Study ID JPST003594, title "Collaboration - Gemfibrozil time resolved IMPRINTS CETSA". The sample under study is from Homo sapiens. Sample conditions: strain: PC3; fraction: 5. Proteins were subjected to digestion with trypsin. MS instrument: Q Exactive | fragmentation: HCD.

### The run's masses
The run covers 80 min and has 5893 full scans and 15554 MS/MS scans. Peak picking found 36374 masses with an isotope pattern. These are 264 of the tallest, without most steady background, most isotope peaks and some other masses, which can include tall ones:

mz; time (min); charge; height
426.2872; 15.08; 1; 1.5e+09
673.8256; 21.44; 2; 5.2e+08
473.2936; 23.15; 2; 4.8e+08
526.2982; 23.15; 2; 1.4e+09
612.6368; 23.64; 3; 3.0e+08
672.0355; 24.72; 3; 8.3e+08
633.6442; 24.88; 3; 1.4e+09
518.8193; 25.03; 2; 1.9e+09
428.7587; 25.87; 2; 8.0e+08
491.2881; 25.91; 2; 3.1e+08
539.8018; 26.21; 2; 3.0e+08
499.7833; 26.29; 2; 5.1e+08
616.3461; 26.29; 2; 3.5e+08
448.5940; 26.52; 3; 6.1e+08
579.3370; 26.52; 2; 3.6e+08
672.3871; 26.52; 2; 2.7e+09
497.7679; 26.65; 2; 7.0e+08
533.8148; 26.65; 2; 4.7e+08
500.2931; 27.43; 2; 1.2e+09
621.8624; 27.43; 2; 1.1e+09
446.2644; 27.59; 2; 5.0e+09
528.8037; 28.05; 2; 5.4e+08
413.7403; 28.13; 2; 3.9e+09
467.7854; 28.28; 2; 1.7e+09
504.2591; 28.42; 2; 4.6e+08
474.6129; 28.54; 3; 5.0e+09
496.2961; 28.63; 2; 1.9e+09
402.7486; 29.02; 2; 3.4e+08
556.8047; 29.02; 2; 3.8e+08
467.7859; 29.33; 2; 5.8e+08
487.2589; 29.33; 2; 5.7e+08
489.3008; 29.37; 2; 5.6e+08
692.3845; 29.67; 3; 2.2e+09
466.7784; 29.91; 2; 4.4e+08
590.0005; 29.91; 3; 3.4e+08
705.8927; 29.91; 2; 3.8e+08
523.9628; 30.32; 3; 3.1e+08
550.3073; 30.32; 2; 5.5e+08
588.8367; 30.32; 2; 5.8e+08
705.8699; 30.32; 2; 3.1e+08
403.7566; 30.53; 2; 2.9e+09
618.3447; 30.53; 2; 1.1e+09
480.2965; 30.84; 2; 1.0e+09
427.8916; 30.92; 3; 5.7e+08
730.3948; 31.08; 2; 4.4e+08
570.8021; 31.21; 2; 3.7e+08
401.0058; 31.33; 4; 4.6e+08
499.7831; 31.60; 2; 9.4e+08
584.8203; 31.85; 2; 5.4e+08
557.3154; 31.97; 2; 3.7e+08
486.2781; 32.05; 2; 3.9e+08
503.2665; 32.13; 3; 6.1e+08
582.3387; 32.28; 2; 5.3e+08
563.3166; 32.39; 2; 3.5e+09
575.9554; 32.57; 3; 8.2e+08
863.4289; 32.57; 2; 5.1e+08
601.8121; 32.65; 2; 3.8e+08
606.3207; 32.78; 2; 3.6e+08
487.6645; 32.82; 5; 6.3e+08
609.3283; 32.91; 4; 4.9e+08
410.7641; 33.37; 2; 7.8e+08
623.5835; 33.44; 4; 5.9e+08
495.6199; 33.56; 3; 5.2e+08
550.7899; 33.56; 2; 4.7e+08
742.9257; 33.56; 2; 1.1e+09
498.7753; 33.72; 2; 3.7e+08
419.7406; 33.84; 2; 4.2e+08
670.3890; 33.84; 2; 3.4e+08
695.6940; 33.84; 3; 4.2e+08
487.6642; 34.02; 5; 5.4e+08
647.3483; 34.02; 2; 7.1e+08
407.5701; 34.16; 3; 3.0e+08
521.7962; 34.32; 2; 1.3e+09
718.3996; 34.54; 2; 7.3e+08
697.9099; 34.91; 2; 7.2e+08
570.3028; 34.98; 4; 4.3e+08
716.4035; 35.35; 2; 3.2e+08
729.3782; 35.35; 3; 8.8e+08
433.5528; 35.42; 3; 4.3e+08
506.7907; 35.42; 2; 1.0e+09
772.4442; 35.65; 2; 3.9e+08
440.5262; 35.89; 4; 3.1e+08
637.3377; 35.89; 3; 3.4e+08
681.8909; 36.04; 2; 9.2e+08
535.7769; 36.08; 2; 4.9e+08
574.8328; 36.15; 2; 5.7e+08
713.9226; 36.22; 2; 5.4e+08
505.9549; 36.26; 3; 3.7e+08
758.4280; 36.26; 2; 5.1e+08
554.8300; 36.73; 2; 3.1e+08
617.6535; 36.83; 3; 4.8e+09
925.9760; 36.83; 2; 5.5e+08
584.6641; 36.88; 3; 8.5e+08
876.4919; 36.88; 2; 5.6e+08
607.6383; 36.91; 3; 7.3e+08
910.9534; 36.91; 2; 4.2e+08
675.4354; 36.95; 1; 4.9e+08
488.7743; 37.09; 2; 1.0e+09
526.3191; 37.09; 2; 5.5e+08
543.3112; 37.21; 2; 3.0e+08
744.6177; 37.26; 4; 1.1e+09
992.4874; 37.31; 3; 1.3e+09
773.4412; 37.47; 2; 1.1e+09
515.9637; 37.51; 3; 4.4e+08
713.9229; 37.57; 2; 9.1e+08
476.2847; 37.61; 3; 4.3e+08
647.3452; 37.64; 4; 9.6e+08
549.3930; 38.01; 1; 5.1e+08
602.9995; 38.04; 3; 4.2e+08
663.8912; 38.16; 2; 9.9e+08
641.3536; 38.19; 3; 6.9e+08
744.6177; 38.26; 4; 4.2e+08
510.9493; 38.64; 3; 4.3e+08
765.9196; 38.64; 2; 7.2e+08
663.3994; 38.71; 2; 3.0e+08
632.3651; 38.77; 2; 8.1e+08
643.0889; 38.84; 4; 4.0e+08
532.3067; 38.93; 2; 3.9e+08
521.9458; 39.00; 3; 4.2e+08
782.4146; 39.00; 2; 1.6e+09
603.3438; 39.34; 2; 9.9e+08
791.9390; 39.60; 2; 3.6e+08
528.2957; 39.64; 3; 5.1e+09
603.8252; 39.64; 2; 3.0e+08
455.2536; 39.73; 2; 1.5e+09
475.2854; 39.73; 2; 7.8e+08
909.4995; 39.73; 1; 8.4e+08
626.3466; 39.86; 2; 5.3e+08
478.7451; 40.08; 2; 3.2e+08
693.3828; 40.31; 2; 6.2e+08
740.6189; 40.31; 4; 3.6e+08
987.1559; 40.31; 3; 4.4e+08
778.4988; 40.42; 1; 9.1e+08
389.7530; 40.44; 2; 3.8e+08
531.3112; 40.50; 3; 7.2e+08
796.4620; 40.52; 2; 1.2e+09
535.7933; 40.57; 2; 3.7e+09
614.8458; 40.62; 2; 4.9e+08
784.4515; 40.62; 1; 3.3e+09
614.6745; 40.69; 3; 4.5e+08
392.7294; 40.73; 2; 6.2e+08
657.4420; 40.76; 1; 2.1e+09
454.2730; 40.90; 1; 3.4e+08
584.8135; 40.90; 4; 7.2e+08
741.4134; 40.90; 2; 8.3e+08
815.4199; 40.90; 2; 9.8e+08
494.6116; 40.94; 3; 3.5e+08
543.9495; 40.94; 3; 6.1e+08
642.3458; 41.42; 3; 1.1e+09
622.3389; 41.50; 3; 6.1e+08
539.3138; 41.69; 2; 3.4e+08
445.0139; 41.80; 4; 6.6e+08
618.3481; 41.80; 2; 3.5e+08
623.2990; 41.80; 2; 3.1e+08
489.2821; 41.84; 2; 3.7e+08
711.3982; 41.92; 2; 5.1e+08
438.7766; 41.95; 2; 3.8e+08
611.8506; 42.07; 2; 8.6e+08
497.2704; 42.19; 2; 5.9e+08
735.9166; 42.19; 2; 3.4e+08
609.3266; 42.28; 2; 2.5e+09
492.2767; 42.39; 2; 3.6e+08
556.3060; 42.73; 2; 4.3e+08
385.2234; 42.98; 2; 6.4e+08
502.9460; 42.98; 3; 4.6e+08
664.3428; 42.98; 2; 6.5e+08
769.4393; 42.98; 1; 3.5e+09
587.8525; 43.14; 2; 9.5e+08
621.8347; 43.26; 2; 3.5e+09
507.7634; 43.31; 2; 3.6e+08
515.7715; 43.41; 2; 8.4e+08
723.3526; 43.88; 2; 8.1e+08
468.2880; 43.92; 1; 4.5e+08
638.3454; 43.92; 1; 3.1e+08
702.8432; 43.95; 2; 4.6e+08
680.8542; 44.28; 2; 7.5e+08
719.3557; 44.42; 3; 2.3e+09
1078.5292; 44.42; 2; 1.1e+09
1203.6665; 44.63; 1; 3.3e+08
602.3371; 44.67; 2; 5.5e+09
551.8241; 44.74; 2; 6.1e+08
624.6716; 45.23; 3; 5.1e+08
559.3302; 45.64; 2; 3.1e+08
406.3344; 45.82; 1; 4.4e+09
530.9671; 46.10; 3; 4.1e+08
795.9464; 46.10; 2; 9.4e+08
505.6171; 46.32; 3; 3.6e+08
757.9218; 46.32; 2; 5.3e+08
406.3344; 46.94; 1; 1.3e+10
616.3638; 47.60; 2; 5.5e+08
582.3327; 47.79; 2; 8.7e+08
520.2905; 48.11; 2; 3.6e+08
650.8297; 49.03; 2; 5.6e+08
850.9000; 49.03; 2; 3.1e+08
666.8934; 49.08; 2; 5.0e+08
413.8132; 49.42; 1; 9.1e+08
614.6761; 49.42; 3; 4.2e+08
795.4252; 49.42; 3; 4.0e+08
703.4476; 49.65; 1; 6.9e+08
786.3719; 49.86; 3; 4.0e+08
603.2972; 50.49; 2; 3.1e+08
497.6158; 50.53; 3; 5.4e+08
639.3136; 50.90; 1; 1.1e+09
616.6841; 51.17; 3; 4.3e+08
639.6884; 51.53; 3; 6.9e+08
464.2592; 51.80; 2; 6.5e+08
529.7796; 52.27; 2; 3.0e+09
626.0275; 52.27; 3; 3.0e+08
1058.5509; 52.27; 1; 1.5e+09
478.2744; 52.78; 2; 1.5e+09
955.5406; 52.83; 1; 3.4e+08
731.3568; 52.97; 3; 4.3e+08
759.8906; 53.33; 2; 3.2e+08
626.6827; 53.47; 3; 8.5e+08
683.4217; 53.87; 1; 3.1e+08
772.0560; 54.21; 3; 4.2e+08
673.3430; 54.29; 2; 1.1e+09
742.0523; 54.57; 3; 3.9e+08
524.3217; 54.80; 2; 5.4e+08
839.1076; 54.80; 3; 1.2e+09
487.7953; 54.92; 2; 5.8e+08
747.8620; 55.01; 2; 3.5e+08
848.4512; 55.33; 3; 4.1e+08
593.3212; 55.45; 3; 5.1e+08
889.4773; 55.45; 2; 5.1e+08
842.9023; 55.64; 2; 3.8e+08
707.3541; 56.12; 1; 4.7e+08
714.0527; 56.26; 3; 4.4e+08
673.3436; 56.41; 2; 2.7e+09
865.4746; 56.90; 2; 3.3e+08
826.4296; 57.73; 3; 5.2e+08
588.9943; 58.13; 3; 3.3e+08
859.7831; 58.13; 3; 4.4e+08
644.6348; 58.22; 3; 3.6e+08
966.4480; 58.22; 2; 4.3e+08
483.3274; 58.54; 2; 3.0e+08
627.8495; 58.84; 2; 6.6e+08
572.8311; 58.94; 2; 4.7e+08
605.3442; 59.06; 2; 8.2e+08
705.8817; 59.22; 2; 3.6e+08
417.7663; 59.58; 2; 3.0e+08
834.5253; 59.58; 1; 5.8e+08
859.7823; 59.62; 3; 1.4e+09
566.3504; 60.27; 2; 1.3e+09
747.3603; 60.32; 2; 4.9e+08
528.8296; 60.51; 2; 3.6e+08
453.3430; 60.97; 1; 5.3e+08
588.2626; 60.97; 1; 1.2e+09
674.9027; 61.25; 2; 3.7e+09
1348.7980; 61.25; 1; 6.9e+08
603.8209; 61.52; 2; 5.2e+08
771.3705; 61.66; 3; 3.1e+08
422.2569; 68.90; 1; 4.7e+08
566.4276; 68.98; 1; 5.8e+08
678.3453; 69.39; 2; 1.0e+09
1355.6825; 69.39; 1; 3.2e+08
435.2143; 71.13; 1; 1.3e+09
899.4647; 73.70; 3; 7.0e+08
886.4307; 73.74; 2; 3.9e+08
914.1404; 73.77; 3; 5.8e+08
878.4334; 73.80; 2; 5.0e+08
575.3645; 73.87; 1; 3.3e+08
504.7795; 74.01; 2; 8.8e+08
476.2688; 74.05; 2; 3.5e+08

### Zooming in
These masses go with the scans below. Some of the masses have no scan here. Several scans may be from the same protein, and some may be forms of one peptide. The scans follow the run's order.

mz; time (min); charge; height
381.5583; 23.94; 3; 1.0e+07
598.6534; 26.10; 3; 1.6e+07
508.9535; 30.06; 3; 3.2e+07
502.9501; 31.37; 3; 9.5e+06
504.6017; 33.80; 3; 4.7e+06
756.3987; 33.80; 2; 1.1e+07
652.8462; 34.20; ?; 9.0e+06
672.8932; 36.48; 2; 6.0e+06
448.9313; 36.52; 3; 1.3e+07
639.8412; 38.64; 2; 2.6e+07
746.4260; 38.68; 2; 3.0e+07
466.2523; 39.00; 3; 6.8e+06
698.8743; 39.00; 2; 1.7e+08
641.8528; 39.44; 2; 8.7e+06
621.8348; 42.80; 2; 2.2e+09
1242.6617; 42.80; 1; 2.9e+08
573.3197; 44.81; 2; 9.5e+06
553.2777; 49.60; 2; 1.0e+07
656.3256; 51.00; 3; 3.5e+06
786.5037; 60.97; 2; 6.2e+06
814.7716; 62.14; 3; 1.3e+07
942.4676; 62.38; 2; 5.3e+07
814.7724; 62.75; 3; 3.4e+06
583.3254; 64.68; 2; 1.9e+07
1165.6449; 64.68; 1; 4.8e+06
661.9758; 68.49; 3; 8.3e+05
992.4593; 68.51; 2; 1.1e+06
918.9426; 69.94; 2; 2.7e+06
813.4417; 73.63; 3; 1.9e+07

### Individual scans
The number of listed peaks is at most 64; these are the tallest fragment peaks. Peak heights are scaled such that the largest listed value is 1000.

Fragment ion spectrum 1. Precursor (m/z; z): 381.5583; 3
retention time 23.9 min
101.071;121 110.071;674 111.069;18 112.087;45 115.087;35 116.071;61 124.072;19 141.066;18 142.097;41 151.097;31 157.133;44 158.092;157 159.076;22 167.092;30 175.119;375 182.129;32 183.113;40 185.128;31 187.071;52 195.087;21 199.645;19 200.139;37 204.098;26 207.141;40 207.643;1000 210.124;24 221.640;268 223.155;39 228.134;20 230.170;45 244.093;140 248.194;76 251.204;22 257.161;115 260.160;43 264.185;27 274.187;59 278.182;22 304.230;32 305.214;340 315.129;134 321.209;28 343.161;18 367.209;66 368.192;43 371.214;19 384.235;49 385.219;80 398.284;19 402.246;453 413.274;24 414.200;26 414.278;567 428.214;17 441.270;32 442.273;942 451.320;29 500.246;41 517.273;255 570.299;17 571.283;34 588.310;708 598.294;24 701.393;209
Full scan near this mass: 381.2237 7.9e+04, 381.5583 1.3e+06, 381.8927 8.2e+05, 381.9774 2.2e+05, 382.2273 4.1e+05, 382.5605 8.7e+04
Top candidate: [TMTpro]-HIADQVR (0.99)
Protein: Cystatin-B (CSTB, P04080)
Ions assigned:
ion	m/z
y1	175.12
y2	274.19
y3	402.25
y4	517.27
y5	588.31
y6	701.39
b1	442.27
b1(2+)	221.64
b2(2+)	278.18
b4(2+)	371.21
y1-NH3	158.09
y2-NH3	257.16
y3-H2O	384.24
y3-NH3	385.22
y4-NH3	500.25
y5-H2O	570.30
y5-NH3	571.28
a1	414.28
internal-IA-CO	157.13
internal-AD-CO	159.08
internal-IA	185.13
internal-AD	187.07
internal-QV-CO	200.14
internal-QV	228.13
internal-DQ	244.09
internal-ADQ	315.13
internal-DQV	343.16
internal-ADQV	414.20
internal-IADQ	428.21
imm(Q)	101.07
imm(H)	110.07
imm(R-NH3)	112.09
whole tag	305.21

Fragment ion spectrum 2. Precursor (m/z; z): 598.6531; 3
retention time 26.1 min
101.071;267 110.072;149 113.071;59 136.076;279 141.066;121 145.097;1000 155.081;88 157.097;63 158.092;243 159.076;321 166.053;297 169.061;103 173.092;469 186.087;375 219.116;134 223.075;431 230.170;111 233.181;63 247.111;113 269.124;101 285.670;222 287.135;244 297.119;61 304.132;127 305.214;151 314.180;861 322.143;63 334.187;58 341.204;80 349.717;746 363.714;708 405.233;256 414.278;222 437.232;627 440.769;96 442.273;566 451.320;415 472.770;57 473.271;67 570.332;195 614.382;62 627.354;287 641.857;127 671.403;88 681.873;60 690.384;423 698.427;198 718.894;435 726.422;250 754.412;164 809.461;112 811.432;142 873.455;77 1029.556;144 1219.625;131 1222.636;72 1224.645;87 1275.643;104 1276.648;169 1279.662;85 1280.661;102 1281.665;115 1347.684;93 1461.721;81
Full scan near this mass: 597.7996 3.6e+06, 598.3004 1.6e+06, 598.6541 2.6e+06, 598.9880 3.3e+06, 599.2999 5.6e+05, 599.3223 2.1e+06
Top candidate: TANAGPPRPSSSGYK[TMTpro] (0.99)
Protein: Zinc finger protein 185 (ZNF185, O15231)
Ions assigned:
ion	m/z
y1	451.32
y2	614.38
y3	671.40
y7	1029.56
y9(2+)	641.86
y10(2+)	690.38
y11(2+)	718.89
y12(2+)	754.41
y13(2+)	811.43
b2	173.09
b3	287.14
y10-NH3(2+)	681.87
b2-H2O	155.08
b3-H2O	269.12
a2	145.10
imm(Y)	136.08
whole tag	305.21

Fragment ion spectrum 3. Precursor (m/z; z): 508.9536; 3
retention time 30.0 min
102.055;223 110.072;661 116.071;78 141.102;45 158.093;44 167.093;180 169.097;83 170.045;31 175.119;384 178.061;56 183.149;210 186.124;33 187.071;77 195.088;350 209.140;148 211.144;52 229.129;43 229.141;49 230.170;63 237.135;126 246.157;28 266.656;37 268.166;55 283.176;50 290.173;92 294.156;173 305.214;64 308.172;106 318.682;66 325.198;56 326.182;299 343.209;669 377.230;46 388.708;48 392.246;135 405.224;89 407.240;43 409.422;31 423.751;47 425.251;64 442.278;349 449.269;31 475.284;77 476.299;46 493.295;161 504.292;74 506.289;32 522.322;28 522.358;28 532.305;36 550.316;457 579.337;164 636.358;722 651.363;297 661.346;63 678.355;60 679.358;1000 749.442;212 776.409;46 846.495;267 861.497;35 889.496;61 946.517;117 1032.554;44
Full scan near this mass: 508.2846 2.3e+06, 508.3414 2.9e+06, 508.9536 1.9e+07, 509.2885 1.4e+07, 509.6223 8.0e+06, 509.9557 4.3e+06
Top candidate: [TMTpro]-STGEPLGHVPAR (0.99)
Protein: Lipoma-preferred partner (LPP, Q93052)
Ions assigned:
ion	m/z
y1	175.12
y2	246.16
y3	343.21
y4	442.28
y5	579.34
y5(2+)	290.17
y6	636.36
y6(2+)	318.68
y7	749.44
y8	846.50
y8(2+)	423.75
y10	1032.55
b1	392.25
b2	493.30
b3	550.32
b4	679.36
b5	776.41
b6	889.50
b7	946.52
y1-NH3	158.09
y2-NH3	229.13
y3-H2O	325.20
y3-NH3	326.18
y4-NH3	425.25
b2-H2O	475.28
b3-H2O	532.31
b4-H2O	661.35
a3	522.32
a4	651.36
a6	861.50
internal-PA-CO	141.10
internal-GH-CO	167.09
internal-PA	169.10
internal-PL-CO	183.15
internal-GE	187.07
internal-GH	195.09
internal-HV-CO	209.14
internal-PL	211.14
internal-HV	237.14
internal-PLG	268.17
internal-GHV	294.16
internal-LGH	308.17
internal-PLGH	405.22
internal-LGHV	407.24
internal-PLGHV	504.29
imm(E)	102.06
imm(H)	110.07
whole tag	305.21

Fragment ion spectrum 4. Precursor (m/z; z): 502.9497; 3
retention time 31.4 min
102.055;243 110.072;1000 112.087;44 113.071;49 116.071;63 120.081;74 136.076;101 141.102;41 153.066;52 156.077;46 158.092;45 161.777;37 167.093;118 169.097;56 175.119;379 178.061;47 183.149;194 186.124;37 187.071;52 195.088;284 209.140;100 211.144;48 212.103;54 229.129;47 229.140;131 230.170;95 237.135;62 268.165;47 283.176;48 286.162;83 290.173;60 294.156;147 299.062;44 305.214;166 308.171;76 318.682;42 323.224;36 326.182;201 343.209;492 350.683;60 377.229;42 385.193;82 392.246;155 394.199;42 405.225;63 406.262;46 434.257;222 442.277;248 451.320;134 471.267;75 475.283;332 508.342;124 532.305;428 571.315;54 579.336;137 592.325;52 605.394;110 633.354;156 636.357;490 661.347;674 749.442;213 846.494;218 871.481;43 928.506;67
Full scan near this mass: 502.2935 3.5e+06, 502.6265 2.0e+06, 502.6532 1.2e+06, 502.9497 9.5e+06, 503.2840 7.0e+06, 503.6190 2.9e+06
Relative to scan 3, this peptide measures about 18.01 Da lighter. The peaks in common include scan 3's y3, y4, y5, y5(2+), y6, y6(2+), y7 and y8. Shifted by that mass: scan 3's b2 to 475.28, b3 to 532.31, b4 to 661.35, b6 to 871.48, b7 to 928.51.
Top candidate: [TMTpro]-ST[Dehydrated]GEPLGHVPAR (0.85)
Protein: Lipoma-preferred partner (LPP, Q93052)
Ions assigned:
ion	m/z
y1	175.12
y3	343.21
y4	442.28
y5	579.34
y5(2+)	290.17
y6	636.36
y6(2+)	318.68
y7	749.44
y8	846.49
b1	392.25
b2	475.28
b3	532.31
b4	661.35
b6	871.48
b7	928.51
y1-NH3	158.09
y2-NH3	229.13
y3-NH3	326.18
a4	633.35
internal-PA-CO	141.10
internal-GH-CO	167.09
internal-PA	169.10
internal-PL-CO	183.15
internal-GE	187.07
internal-GH	195.09
internal-HV-CO	209.14
internal-PL	211.14
internal-HV	237.14
internal-PLG	268.17
internal-GHV	294.16
internal-LGH	308.17
internal-PLGH	405.23
imm(E)	102.06
imm(H)	110.07
imm(R-NH3)	112.09
whole tag	305.21

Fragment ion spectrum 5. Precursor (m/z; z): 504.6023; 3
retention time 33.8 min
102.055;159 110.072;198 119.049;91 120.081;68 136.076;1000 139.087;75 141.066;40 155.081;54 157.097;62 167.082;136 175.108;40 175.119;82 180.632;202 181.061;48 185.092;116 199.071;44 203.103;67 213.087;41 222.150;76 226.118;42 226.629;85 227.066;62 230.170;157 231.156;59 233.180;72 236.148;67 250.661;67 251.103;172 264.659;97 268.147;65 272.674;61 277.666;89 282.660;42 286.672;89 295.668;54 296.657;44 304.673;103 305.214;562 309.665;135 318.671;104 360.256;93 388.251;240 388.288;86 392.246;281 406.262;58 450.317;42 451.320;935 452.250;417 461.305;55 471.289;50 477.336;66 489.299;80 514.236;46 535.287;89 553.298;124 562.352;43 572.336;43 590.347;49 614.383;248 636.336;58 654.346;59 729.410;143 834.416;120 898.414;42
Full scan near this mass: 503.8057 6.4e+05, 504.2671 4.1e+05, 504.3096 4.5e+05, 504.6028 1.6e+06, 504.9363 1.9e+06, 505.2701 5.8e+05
Top candidate: [TMTpro]-M[Oxidation]TTEDYK[TMTpro] (0.99)
Protein: Zinc finger protein 185 (ZNF185, O15231)
Ions assigned:
ion	m/z
y1	451.32
y2	614.38
y3	729.41
b1	452.25
b2	553.30
b3	654.35
b5	898.41
b2-CH4SO	489.30
b2-H2O	535.29
b3-CH4SO	590.35
b3-H2O	636.34
b5-CH4SO	834.42
imm(E)	102.06
imm(Y)	136.08
whole tag	305.21

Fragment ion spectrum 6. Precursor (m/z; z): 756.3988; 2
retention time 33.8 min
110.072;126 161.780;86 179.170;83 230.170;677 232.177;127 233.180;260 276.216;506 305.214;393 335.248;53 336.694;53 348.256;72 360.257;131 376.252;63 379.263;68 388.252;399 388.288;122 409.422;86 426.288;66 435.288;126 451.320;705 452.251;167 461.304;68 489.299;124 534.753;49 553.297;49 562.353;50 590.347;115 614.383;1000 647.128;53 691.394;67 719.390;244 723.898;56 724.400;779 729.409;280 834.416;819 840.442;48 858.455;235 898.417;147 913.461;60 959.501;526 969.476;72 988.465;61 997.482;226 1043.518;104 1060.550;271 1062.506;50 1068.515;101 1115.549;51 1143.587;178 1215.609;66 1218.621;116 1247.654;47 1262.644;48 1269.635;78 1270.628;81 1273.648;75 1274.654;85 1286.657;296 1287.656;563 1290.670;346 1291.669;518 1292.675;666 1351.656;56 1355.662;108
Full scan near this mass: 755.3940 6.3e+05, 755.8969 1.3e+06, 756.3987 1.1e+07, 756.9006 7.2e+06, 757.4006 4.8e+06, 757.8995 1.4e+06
The same neutral mass as scan 5, in a different charge state and at about the same time. Recurring here: that scan's b1, b2, b5, y1, y2 and y3.
Top candidate: [TMTpro]-M[Oxidation]TTEDYK[TMTpro] (0.99)
Protein: Zinc finger protein 185 (ZNF185, O15231)
Ions assigned:
ion	m/z
y1	451.32
y2	614.38
y3	729.41
y4	858.46
y5	959.50
y6	1060.55
b1	452.25
b2	553.30
b5	898.42
y4-H2O	840.44
y6-NH3	1043.52
b2-CH4SO	489.30
b3-CH4SO	590.35
b4-CH4SO	719.39
b5-CH4SO	834.42
b6-CH4SO	997.48
prec-CH4SO(2+)	724.40
whole tag	305.21

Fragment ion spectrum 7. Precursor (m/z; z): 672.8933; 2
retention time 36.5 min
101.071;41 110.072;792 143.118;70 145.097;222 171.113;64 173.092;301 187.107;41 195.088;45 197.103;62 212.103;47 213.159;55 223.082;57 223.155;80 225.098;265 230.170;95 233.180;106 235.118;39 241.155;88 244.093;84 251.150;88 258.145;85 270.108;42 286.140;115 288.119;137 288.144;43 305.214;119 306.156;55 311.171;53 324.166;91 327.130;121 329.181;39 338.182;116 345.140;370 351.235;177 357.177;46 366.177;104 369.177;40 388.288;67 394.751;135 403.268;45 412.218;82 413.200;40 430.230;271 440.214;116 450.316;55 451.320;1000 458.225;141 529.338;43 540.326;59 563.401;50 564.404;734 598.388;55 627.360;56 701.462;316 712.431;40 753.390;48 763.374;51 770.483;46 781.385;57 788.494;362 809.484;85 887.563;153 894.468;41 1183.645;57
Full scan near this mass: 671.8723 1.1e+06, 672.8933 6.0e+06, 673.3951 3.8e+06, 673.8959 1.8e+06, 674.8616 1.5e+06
Top candidate: TADGIVSHLK[TMTpro] (0.99)
Protein: Protein disulfide-isomerase A3 (PDIA3, P30101)
Ions assigned:
ion	m/z
y1	451.32
y2	564.40
y3	701.46
y4	788.49
y5	887.56
y7(2+)	529.34
b2	173.09
b3	288.12
b4	345.14
b5	458.23
b8	781.39
b9	894.47
y4-H2O	770.48
b3-H2O	270.11
b4-H2O	327.13
b5-H2O	440.21
b8-H2O	763.37
a2	145.10
a5	430.23
a8	753.39
internal-GI-CO	143.12
internal-GI	171.11
internal-VS	187.11
internal-SH-CO	197.10
internal-IV	213.16
internal-HL-CO	223.16
internal-SH	225.10
internal-ADG	244.09
internal-HL	251.15
internal-DGI	286.14
internal-VSH-H2O	306.16
internal-VSH	324.17
internal-SHL	338.18
internal-ADGI	357.18
imm(H)	110.07
whole tag	305.21

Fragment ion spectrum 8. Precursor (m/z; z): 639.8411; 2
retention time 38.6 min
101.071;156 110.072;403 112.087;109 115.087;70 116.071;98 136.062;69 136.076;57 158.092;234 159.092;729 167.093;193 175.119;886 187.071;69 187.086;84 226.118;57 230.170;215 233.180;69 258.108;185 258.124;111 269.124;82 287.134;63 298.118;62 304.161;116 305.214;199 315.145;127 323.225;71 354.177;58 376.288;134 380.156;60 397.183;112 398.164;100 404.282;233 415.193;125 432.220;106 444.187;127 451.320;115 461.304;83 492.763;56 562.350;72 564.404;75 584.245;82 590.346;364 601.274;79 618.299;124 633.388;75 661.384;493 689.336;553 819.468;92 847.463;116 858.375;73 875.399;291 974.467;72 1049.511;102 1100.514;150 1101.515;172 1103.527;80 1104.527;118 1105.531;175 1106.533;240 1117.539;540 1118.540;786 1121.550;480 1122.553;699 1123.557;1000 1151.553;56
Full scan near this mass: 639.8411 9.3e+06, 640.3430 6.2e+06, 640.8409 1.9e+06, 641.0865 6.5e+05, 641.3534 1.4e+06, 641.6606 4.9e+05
Top candidate: [TMTpro]-VGEAWQER (0.99)
Protein: Zinc finger protein 185 (ZNF185, O15231)
Ions assigned:
ion	m/z
y1	175.12
y2	304.16
y3	432.22
y4	618.30
y5	689.34
y7	875.40
b1	404.28
b2	461.30
b3	590.35
b4	661.38
b5	847.46
y1-NH3	158.09
y2-NH3	287.13
y3-NH3	415.19
y4-NH3	601.27
y7-NH3	858.38
a1	376.29
a3	562.35
a4	633.39
a5	819.47
internal-GEA	258.11
internal-WQE	444.19
imm(Q)	101.07
imm(R-NH3)	112.09
imm(W)	159.09
whole tag	305.21

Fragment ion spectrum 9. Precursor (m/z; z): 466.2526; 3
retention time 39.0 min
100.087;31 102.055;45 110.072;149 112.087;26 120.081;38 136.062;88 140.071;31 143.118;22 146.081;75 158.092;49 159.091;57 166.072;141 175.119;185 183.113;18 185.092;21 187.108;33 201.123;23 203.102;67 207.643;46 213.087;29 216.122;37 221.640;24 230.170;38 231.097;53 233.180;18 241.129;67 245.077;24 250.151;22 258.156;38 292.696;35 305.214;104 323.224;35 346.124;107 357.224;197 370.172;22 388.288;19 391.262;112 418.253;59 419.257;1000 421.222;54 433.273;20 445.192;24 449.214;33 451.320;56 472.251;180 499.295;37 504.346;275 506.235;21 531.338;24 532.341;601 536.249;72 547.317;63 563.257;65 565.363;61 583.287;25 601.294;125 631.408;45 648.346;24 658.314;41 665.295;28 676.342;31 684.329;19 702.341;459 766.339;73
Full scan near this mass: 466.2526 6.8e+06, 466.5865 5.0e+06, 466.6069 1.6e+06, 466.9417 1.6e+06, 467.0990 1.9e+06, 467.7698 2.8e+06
Top candidate: [TMTpro]-NLVTEDVM[Oxidation]R (0.99)
Protein: Glucose-6-phosphate isomerase (GPI, P06744)
Ions assigned:
ion	m/z
y1	175.12
y3	421.22
y4	536.25
y5	665.30
y6	766.34
b1	419.26
b2	532.34
b3	631.41
y1-NH3	158.09
y2-CH4SO	258.16
y3-CH4SO	357.22
y4-CH4SO	472.25
y5-CH4SO	601.29
y6-CH4SO	702.34
a1	391.26
a2	504.35
internal-VT-H2O	183.11
internal-VT	201.12
internal-TE-CO	203.10
internal-TE-H2O	213.09
internal-TE	231.10
internal-ED	245.08
internal-TED	346.12
internal-VTED	445.19
imm(E)	102.06
imm(R-NH3)	112.09
whole tag	305.21

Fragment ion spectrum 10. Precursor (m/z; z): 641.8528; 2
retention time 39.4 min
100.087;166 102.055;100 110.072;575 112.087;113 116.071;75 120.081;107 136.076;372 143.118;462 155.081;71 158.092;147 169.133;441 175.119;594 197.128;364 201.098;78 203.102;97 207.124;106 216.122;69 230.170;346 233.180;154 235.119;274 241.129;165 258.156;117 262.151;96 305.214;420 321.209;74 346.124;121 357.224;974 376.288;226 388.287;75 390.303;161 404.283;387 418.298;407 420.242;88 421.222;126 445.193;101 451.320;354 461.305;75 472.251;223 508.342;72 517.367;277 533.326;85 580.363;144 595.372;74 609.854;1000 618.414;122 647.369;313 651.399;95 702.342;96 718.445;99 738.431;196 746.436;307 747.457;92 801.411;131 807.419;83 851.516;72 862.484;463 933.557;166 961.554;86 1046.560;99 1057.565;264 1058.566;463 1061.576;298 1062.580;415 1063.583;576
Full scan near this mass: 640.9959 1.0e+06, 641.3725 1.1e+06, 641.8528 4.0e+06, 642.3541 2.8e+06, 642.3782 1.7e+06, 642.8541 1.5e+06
Relative to scan 9, the neutral mass is about 114.04 Da lighter. Recurring here: scan 9's y1 and y3. Moved by the same mass: that scan's b2 to 418.30 (b1 here), b3 to 517.37 (b2 here).
Top candidate: [TMTpro]-LVTEDVM[Oxidation]R (0.99)
Protein: Glucose-6-phosphate isomerase (GPI, P06744)
Ions assigned:
ion	m/z
y1	175.12
y3	421.22
b1	418.30
b2	517.37
b3	618.41
b4	747.46
b5	862.48
b6	961.55
y1-NH3	158.09
y2-CH4SO	258.16
y3-CH4SO	357.22
y4-CH4SO	472.25
y6-CH4SO	702.34
y7-CH4SO	801.41
a1	390.30
a6	933.56
prec-CH4SO(2+)	609.85
imm(E)	102.06
imm(R-NH3)	112.09
whole tag	305.21

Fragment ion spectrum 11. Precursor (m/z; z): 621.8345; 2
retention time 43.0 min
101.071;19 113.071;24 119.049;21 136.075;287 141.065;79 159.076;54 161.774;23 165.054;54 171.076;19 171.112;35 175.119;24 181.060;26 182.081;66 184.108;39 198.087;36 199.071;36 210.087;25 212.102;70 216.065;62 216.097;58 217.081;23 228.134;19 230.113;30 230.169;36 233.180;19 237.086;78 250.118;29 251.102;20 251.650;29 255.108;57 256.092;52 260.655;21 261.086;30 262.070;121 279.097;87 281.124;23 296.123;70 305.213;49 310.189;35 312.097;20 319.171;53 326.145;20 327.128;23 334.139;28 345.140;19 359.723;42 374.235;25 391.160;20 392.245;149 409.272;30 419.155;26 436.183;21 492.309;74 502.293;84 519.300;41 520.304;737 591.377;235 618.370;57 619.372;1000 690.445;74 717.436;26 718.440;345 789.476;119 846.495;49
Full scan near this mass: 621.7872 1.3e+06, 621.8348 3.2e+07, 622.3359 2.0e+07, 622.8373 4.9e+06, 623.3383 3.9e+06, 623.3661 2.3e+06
Top candidate: [TMTpro]-SQVVAGTNY (0.99)
Protein: Cystatin-B (CSTB, P04080)
Ions assigned:
ion	m/z
y1	182.08
y2	296.12
b1	392.25
b2	520.30
b3	619.37
b4	718.44
b5	789.48
b6	846.50
y2-NH3	279.10
y4-H2O	436.18
b2-H2O	502.29
a2	492.31
a3	591.38
a4	690.45
internal-GT-H2O	141.07
internal-GT	159.08
internal-VA	171.11
internal-TN-H2O	198.09
internal-AGT-H2O	212.10
internal-TN	216.10
internal-QV	228.13
internal-AGT	230.11
imm(Q)	101.07
imm(Y)	136.08
whole tag	305.21

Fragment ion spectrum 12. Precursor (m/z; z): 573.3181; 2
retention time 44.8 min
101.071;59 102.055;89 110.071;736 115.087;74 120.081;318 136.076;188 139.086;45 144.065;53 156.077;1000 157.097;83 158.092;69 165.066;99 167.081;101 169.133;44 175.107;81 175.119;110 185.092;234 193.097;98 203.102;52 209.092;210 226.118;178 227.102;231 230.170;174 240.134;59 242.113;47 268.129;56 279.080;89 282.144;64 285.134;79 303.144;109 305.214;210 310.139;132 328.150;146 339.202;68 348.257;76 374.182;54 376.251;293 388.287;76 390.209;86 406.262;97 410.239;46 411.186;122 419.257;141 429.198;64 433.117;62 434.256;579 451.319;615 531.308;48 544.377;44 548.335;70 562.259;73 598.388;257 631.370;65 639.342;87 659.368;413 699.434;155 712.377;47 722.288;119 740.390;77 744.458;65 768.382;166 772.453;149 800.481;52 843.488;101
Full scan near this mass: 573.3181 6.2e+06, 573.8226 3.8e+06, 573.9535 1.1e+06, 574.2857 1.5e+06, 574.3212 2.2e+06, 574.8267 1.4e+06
Top candidate: [TMTpro]-EPQLAFH (0.98)
Protein: 26S proteasome non-ATPase regulatory subunit 3 (PSMD3, O43242)
Ions assigned:
ion	m/z
y1	156.08
y2	303.14
y3	374.18
y6	712.38
b1	434.26
b2	531.31
b3	659.37
b4	772.45
b5	843.49
y2-H2O	285.13
a1	406.26
a3	631.37
a4	744.46
internal-PQL	339.20
internal-PQLA	410.24
imm(Q)	101.07
imm(E)	102.06
imm(H)	110.07
imm(F)	120.08
whole tag	305.21

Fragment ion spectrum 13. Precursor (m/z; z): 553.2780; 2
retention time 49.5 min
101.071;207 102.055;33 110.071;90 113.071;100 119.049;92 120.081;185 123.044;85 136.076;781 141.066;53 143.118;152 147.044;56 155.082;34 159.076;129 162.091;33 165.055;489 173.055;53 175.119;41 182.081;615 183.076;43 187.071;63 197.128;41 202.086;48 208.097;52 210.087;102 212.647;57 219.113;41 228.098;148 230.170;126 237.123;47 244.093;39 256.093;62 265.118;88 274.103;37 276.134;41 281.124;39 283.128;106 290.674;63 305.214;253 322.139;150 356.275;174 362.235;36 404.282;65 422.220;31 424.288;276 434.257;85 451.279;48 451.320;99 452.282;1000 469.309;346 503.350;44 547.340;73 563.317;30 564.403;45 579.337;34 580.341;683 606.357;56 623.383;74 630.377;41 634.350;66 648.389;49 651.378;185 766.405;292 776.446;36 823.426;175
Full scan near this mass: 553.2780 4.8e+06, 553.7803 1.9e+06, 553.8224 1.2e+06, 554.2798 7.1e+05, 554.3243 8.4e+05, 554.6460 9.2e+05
Top candidate: [TMTpro]-FQADGTY (0.99)
Protein: 26S proteasome non-ATPase regulatory subunit 3 (PSMD3, O43242)
Ions assigned:
ion	m/z
y1	182.08
y2	283.13
b1	452.28
b2	580.34
b3	651.38
b4	766.41
b5	823.43
y2-H2O	265.12
y3-H2O	322.14
b2-NH3	563.32
b3-NH3	634.35
a1	424.29
a3	623.38
internal-GT-H2O	141.07
internal-GT	159.08
internal-DG	173.06
internal-AD	187.07
internal-ADG	244.09
internal-DGT-H2O	256.09
internal-DGT	274.10
imm(Q)	101.07
imm(F)	120.08
imm(Y)	136.08
whole tag	305.21

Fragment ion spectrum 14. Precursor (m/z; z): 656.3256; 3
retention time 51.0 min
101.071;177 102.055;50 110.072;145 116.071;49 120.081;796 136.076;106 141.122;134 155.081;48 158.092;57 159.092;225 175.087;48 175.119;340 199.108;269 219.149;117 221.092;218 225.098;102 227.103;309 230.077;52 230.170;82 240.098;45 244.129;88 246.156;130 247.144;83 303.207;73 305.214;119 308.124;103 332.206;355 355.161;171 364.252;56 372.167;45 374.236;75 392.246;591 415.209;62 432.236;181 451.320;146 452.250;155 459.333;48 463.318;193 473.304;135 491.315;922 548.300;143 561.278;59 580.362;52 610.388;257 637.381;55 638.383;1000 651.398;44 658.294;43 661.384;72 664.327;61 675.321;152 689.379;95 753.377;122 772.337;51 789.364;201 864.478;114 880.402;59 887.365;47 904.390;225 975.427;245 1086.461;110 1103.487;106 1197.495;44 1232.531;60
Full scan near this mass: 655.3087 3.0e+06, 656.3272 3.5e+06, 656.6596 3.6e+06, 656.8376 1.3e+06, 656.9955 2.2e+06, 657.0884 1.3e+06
Top candidate: [TMTpro]-SVFPEQAN[Deamidated]NNEWAR (0.98)
Protein: 26S proteasome non-ATPase regulatory subunit 3 (PSMD3, O43242)
Ions assigned:
ion	m/z
y1	175.12
y2	246.16
y3	432.24
y4	561.28
y5	675.32
y6	789.36
y7	904.39
y8	975.43
y9	1103.49
y10	1232.53
b1	392.25
b2	491.32
b3	638.38
b5	864.48
y1-NH3	158.09
y3-NH3	415.21
y5-NH3	658.29
y6-NH3	772.34
y7-NH3	887.37
y9-NH3	1086.46
b2-H2O	473.30
a1	364.25
a2	463.32
a3	610.39
internal-PE-CO	199.11
internal-VF-CO	219.15
internal-PE	227.10
internal-N[Deamidated]N	230.08
internal-VF	247.14
internal-PEQ	355.16
imm(Q)	101.07
imm(E)	102.06
imm(F)	120.08
imm(W)	159.09
whole tag	305.21

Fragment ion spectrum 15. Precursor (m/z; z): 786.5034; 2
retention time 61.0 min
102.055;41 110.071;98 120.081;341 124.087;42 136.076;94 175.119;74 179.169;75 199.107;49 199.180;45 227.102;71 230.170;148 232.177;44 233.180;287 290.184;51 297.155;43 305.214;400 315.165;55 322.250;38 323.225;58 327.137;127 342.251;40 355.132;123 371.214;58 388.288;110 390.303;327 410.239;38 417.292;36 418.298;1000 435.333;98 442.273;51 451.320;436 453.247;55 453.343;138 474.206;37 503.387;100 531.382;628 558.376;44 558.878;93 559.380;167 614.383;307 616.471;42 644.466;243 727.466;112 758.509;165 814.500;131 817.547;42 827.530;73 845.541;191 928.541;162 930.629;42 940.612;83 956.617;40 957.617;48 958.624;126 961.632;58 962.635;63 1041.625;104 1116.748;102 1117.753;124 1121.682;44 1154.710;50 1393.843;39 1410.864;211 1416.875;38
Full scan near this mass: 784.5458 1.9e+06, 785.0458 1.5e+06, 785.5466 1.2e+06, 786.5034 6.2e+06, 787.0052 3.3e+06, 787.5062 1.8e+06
Top candidate: [TMTpro]-LIINSLYK[TMTpro] (0.99)
Protein: Endoplasmin (HSP90B1, P14625)
Ions assigned:
ion	m/z
y1	451.32
y2	614.38
y3	727.47
y4	814.50
y5	928.54
y6	1041.63
y7	1154.71
b1	418.30
b2	531.38
b3	644.47
b4	758.51
b5	845.54
b6	958.62
b7	1121.68
b5-H2O	827.53
b6-H2O	940.61
a1	390.30
a2	503.39
a3	616.47
a5	817.55
a6	930.63
internal-INS-H2O	297.16
internal-INS	315.17
imm(Y)	136.08
whole tag	305.21

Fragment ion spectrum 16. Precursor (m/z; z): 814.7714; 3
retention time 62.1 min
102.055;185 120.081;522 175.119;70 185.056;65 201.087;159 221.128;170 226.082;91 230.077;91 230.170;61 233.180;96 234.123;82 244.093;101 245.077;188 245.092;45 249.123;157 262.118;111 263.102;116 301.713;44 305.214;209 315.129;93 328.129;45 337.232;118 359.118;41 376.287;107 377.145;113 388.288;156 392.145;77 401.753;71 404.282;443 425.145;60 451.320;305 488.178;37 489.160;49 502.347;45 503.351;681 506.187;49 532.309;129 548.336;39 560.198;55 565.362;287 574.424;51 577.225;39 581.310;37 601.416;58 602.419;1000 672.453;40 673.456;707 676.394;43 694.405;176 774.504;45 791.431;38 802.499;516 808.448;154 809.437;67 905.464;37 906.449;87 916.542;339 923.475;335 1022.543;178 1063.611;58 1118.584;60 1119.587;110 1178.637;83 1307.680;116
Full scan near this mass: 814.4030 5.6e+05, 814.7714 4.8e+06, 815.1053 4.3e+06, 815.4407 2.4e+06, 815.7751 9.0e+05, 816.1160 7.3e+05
Top candidate: [TMTpro]-VVVAENFDEIVN[Deamidated]NENK[TMTpro] (0.80); or [TMTpro]-VVVAENFDEIVNN[Deamidated]ENK[TMTpro] (0.20)
These differ only in where the modification sits.
Protein: Protein disulfide-isomerase A3 (PDIA3, P30101)
Ions assigned for the leading candidate:
ion	m/z
y1	451.32
y2	565.36
y3	694.41
y4	808.45
y5	923.48
y6	1022.54
b1	404.28
b2	503.35
b3	602.42
b4	673.46
b5	802.50
b6	916.54
b7	1063.61
b8	1178.64
b9	1307.68
y2-NH3	548.34
y3-H2O	676.39
y5-H2O	905.46
y5-NH3	906.45
a1	376.29
a3	574.42
a5	774.50
internal-AE	201.09
internal-EN-H2O	226.08
internal-N[Deamidated]N	230.08
internal-NF-CO	234.12
internal-EN	244.09
internal-DE	245.08
internal-NF	262.12
internal-FD	263.10
internal-AEN	315.13
internal-N[Deamidated]NE	359.12
internal-NFD	377.15
internal-FDE	392.15
internal-ENFD	506.19
imm(E)	102.06
imm(F)	120.08
whole tag	305.21

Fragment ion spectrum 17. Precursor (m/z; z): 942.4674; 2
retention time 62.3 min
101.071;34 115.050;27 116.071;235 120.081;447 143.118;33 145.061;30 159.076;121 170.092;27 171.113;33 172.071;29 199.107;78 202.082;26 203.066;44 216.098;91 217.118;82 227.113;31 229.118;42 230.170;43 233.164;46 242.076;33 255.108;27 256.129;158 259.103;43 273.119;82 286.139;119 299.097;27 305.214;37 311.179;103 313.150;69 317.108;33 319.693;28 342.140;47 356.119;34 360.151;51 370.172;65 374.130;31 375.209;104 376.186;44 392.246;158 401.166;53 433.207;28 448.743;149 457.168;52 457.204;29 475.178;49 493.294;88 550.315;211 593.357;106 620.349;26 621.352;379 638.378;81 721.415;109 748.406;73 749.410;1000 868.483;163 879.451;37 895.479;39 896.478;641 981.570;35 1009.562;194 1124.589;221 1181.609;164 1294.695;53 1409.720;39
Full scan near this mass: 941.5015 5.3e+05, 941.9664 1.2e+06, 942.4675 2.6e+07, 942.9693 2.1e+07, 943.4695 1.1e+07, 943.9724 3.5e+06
Top candidate: no peptide assigned

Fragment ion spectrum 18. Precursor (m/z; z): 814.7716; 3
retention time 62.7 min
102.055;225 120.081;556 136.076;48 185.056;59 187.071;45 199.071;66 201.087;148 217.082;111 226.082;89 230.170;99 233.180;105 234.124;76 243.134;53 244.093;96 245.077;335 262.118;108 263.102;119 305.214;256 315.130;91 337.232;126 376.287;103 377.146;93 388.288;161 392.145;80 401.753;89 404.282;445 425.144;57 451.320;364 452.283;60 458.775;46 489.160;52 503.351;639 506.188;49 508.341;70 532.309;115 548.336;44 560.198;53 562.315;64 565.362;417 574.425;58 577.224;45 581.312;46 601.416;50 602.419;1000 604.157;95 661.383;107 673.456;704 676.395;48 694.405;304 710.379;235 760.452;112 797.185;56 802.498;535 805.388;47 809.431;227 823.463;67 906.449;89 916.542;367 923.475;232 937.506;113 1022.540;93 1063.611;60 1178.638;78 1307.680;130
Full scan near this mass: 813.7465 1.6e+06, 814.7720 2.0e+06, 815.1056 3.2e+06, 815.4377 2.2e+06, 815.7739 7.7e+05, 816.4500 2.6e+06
Top candidate: [TMTpro]-VVVAENFDEIVNN[Deamidated]ENK[TMTpro] (0.98)
Protein: Protein disulfide-isomerase A3 (PDIA3, P30101)
Ions assigned:
ion	m/z
y1	451.32
y2	565.36
y3	694.41
y4	809.43
y5	923.48
y6	1022.54
b1	404.28
b2	503.35
b3	602.42
b4	673.46
b5	802.50
b6	916.54
b7	1063.61
b8	1178.64
b9	1307.68
y2-NH3	548.34
y3-H2O	676.40
y5-NH3	906.45
a1	376.29
a3	574.43
internal-AE	201.09
internal-DE-CO	217.08
internal-EN-H2O	226.08
internal-NF-CO	234.12
internal-EI	243.13
internal-EN	244.09
internal-DE	245.08
internal-NF	262.12
internal-FD	263.10
internal-AEN	315.13
internal-NFD	377.15
internal-FDE	392.15
internal-ENFD	506.19
imm(E)	102.06
imm(F)	120.08
whole tag	305.21

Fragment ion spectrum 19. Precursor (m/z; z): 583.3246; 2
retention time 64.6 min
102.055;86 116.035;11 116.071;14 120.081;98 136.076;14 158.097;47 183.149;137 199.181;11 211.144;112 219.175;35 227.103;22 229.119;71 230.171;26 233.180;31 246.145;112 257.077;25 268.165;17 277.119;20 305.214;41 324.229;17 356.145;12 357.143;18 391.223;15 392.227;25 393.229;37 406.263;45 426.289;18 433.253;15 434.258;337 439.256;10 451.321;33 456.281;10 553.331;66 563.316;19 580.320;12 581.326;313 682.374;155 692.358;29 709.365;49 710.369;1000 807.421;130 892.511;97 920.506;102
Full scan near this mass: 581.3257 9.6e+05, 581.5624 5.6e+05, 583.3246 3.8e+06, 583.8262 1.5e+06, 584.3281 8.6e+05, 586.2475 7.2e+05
Top candidate: [TMTpro]-EFEPLLN (0.95)
Protein: Endoplasmin (HSP90B1, P14625)
Ions assigned:
ion	m/z
y2	246.15
y4	456.28
b1	434.26
b2	581.33
b3	710.37
b4	807.42
b5	920.51
y1-NH3	116.04
y2-NH3	229.12
y4-NH3	439.26
b2-H2O	563.32
b3-H2O	692.36
a1	406.26
a2	553.33
a3	682.37
a5	892.51
internal-PL-CO	183.15
internal-PL	211.14
internal-EP	227.10
internal-FE	277.12
internal-PLL	324.23
imm(E)	102.06
imm(F)	120.08
whole tag	305.21

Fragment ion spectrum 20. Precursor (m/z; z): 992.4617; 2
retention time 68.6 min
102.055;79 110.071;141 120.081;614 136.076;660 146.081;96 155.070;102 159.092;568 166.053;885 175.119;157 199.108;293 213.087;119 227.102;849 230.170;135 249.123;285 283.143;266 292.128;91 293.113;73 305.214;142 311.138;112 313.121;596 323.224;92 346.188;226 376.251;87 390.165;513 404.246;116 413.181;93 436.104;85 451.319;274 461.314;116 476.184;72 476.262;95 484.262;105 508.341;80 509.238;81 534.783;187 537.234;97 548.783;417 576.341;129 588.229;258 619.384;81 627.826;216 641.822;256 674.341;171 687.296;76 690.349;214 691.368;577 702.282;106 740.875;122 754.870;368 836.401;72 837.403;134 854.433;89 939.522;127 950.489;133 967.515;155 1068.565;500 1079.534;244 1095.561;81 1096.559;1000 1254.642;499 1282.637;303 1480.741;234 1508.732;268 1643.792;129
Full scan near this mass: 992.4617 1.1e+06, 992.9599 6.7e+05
Top candidate: [TMTpro]-RDDYLEWPEYFM[Oxidation] (0.99)
Protein: Deoxycytidylate deaminase (DCTD, P32321)
Ions assigned:
ion	m/z
y1	166.05
y2	313.12
y3	476.18
y5	702.28
b1	461.31
b2	576.34
b3	691.37
b4	854.43
b5	967.52
b6	1096.56
b6(2+)	548.78
b7	1282.64
b7(2+)	641.82
b8(2+)	690.35
b9	1508.73
b9(2+)	754.87
b10(2+)	836.40
y2-CH4SO	249.12
b3-NH3	674.34
b4-NH3	837.40
b5-NH3	950.49
b6-NH3	1079.53
a5	939.52
a6	1068.57
a7	1254.64
a9	1480.74
internal-PE-CO	199.11
internal-PE	227.10
internal-YF-CO	283.14
internal-EY	293.11
internal-YF	311.14
internal-PEY	390.17
internal-EWP	413.18
internal-PEYF	537.23
imm(E)	102.06
imm(F)	120.08
imm(Y)	136.08
imm(W)	159.09
whole tag	305.21

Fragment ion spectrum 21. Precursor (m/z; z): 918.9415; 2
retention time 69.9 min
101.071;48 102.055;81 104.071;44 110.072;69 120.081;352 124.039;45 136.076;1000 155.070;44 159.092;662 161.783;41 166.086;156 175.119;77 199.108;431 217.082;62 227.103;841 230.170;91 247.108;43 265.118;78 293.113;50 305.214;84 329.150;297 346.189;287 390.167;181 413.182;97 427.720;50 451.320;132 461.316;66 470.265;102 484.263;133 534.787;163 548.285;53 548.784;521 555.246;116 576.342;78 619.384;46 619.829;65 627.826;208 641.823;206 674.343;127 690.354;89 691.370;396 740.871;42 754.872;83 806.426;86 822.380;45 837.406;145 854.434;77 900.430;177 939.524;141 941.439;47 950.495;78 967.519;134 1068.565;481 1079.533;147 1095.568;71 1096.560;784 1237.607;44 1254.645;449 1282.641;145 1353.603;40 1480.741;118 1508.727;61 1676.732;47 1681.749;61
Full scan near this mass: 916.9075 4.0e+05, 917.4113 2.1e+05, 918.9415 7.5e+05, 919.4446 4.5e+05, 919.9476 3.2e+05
Compared with scan 20, this peptide measures about 147.04 Da lighter. Recurring here: that scan's b5, b6, b6(2+), b7, b7(2+), b8(2+), b9 and b9(2+). Shifted by that mass: scan 20's y2 to 166.09 (y1 here), y3 to 329.15 (y2 here), y5 to 555.25 (y4 here).
Top candidate: [TMTpro]-RDDYLEWPEYF (0.99)
Protein: Deoxycytidylate deaminase (DCTD, P32321)
Ions assigned:
ion	m/z
y1	166.09
y2	329.15
y4	555.25
b1	461.32
b2	576.34
b3	691.37
b4	854.43
b5	967.52
b5(2+)	484.26
b6	1096.56
b6(2+)	548.78
b7	1282.64
b7(2+)	641.82
b8(2+)	690.35
b9	1508.73
b9(2+)	754.87
b3-NH3	674.34
b4-NH3	837.41
b5-NH3	950.50
b6-NH3	1079.53
a5	939.52
a6	1068.57
a7	1254.65
a9	1480.74
internal-PE-CO	199.11
internal-PE	227.10
internal-EY-CO	265.12
internal-EY	293.11
internal-PEY	390.17
internal-EWP	413.18
imm(E)	102.06
imm(F)	120.08
imm(Y)	136.08
imm(W)	159.09
whole tag	305.21

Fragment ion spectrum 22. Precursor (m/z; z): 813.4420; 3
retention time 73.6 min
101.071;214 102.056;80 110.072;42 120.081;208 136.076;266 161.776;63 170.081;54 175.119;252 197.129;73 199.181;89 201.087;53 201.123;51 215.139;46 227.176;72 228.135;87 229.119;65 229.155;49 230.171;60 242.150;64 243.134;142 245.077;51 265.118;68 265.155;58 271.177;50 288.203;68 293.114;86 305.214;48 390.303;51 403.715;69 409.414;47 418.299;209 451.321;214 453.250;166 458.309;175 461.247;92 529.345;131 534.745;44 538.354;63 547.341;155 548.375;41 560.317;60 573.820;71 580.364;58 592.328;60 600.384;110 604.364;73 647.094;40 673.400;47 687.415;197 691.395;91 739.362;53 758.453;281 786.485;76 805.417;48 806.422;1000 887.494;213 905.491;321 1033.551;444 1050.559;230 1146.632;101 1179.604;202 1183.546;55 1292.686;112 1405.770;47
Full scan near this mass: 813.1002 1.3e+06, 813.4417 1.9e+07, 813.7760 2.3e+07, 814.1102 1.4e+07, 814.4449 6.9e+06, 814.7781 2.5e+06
Top candidate: [TMTpro]-LEGSDVQLLEYEASAAGLIR (0.99)
Protein: Dipeptidyl peptidase 3 (DPP3, Q9NY33)
Ions assigned:
ion	m/z
y1	175.12
y2	288.20
y4	458.31
y5	529.35
y6	600.38
y7	687.42
y8	758.45
y9	887.49
y10	1050.56
y11	1179.60
y12	1292.69
y13	1405.77
b1	418.30
b2	547.34
b3	604.36
b4	691.40
b5	806.42
b6	905.49
b7	1033.55
b8	1146.63
y2-NH3	271.18
a1	390.30
internal-LL-CO	199.18
internal-EA	201.09
internal-LE-CO	215.14
internal-LL	227.18
internal-VQ	228.14
internal-QL	242.15
internal-LE	243.13
internal-EY-CO	265.12
internal-EY	293.11
imm(Q)	101.07
imm(E)	102.06
imm(Y)	136.08
whole tag	305.21

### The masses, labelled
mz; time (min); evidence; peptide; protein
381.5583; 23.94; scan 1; [TMTpro]-HIADQVR; CSTB
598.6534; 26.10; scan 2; TANAGPPRPSSSGYK[TMTpro]; ZNF185
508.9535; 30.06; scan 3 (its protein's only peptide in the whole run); [TMTpro]-STGEPLGHVPAR; LPP (rests on one peptide)
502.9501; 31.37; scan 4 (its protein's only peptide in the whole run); [TMTpro]-ST[Dehydrated]GEPLGHVPAR; LPP (rests on one peptide)
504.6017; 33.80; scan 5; [TMTpro]-M[Oxidation]TTEDYK[TMTpro]; ZNF185
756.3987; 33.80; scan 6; [TMTpro]-M[Oxidation]TTEDYK[TMTpro]; ZNF185
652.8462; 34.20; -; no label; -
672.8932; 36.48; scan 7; TADGIVSHLK[TMTpro]; PDIA3
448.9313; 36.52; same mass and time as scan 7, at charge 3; TADGIVSHLK[TMTpro]; PDIA3
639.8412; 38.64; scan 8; [TMTpro]-VGEAWQER; ZNF185
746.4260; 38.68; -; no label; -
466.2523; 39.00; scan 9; [TMTpro]-NLVTEDVM[Oxidation]R; GPI
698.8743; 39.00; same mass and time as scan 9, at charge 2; [TMTpro]-NLVTEDVM[Oxidation]R; GPI
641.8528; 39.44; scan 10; [TMTpro]-LVTEDVM[Oxidation]R; GPI
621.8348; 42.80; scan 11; [TMTpro]-SQVVAGTNY; CSTB
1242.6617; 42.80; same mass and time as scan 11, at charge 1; [TMTpro]-SQVVAGTNY; CSTB
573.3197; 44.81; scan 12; [TMTpro]-EPQLAFH; PSMD3
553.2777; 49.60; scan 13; [TMTpro]-FQADGTY; PSMD3
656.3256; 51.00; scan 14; [TMTpro]-SVFPEQAN[Deamidated]NNEWAR; PSMD3
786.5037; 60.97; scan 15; [TMTpro]-LIINSLYK[TMTpro]; HSP90B1
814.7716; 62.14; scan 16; [TMTpro]-VVVAENFDEIVN[Deamidated]NENK[TMTpro] (site uncertain); PDIA3
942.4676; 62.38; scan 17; no label; -
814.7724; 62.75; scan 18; [TMTpro]-VVVAENFDEIVNN[Deamidated]ENK[TMTpro]; PDIA3
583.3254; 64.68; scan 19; [TMTpro]-EFEPLLN; HSP90B1
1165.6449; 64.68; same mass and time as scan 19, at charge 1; [TMTpro]-EFEPLLN; HSP90B1
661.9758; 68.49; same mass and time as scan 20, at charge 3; [TMTpro]-RDDYLEWPEYFM[Oxidation]; DCTD
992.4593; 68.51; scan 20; [TMTpro]-RDDYLEWPEYFM[Oxidation]; DCTD
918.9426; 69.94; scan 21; [TMTpro]-RDDYLEWPEYF; DCTD
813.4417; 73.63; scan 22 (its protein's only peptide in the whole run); [TMTpro]-LEGSDVQLLEYEASAAGLIR; DPP3 (rests on one peptide)

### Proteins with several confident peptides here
- Scans 1 and 11: 2 peptides of Cystatin-B (CSTB, P04080). These scans cover residues 18-24 and 45-53 of its 98 residues.
- Scans 2, 5, 6 and 8: 3 peptides of Zinc finger protein 185 (ZNF185, O15231). These scans cover residues 121-142 and 417-424 of its 689 residues.
- Scans 7, 16 and 18: 2 peptides of Protein disulfide-isomerase A3 (PDIA3, P30101). These scans cover residues 120-129 and 380-395 of its 505 residues.
- Scans 9 and 10: 2 peptides of Glucose-6-phosphate isomerase (GPI, P06744). These scans cover residues 58-66 of its 558 residues.
- Scans 12, 13 and 14: 3 peptides of 26S proteasome non-ATPase regulatory subunit 3 (PSMD3, O43242). These scans cover residues 274-287, 386-392 and 471-477 of its 534 residues.
- Scans 15 and 19: 2 peptides of Endoplasmin (HSP90B1, P14625). These scans cover residues 88-95 and 614-620 of its 803 residues.
- Scans 20 and 21: 2 peptides of Deoxycytidylate deaminase (DCTD, P32321). These scans cover residues 9-20 of its 178 residues.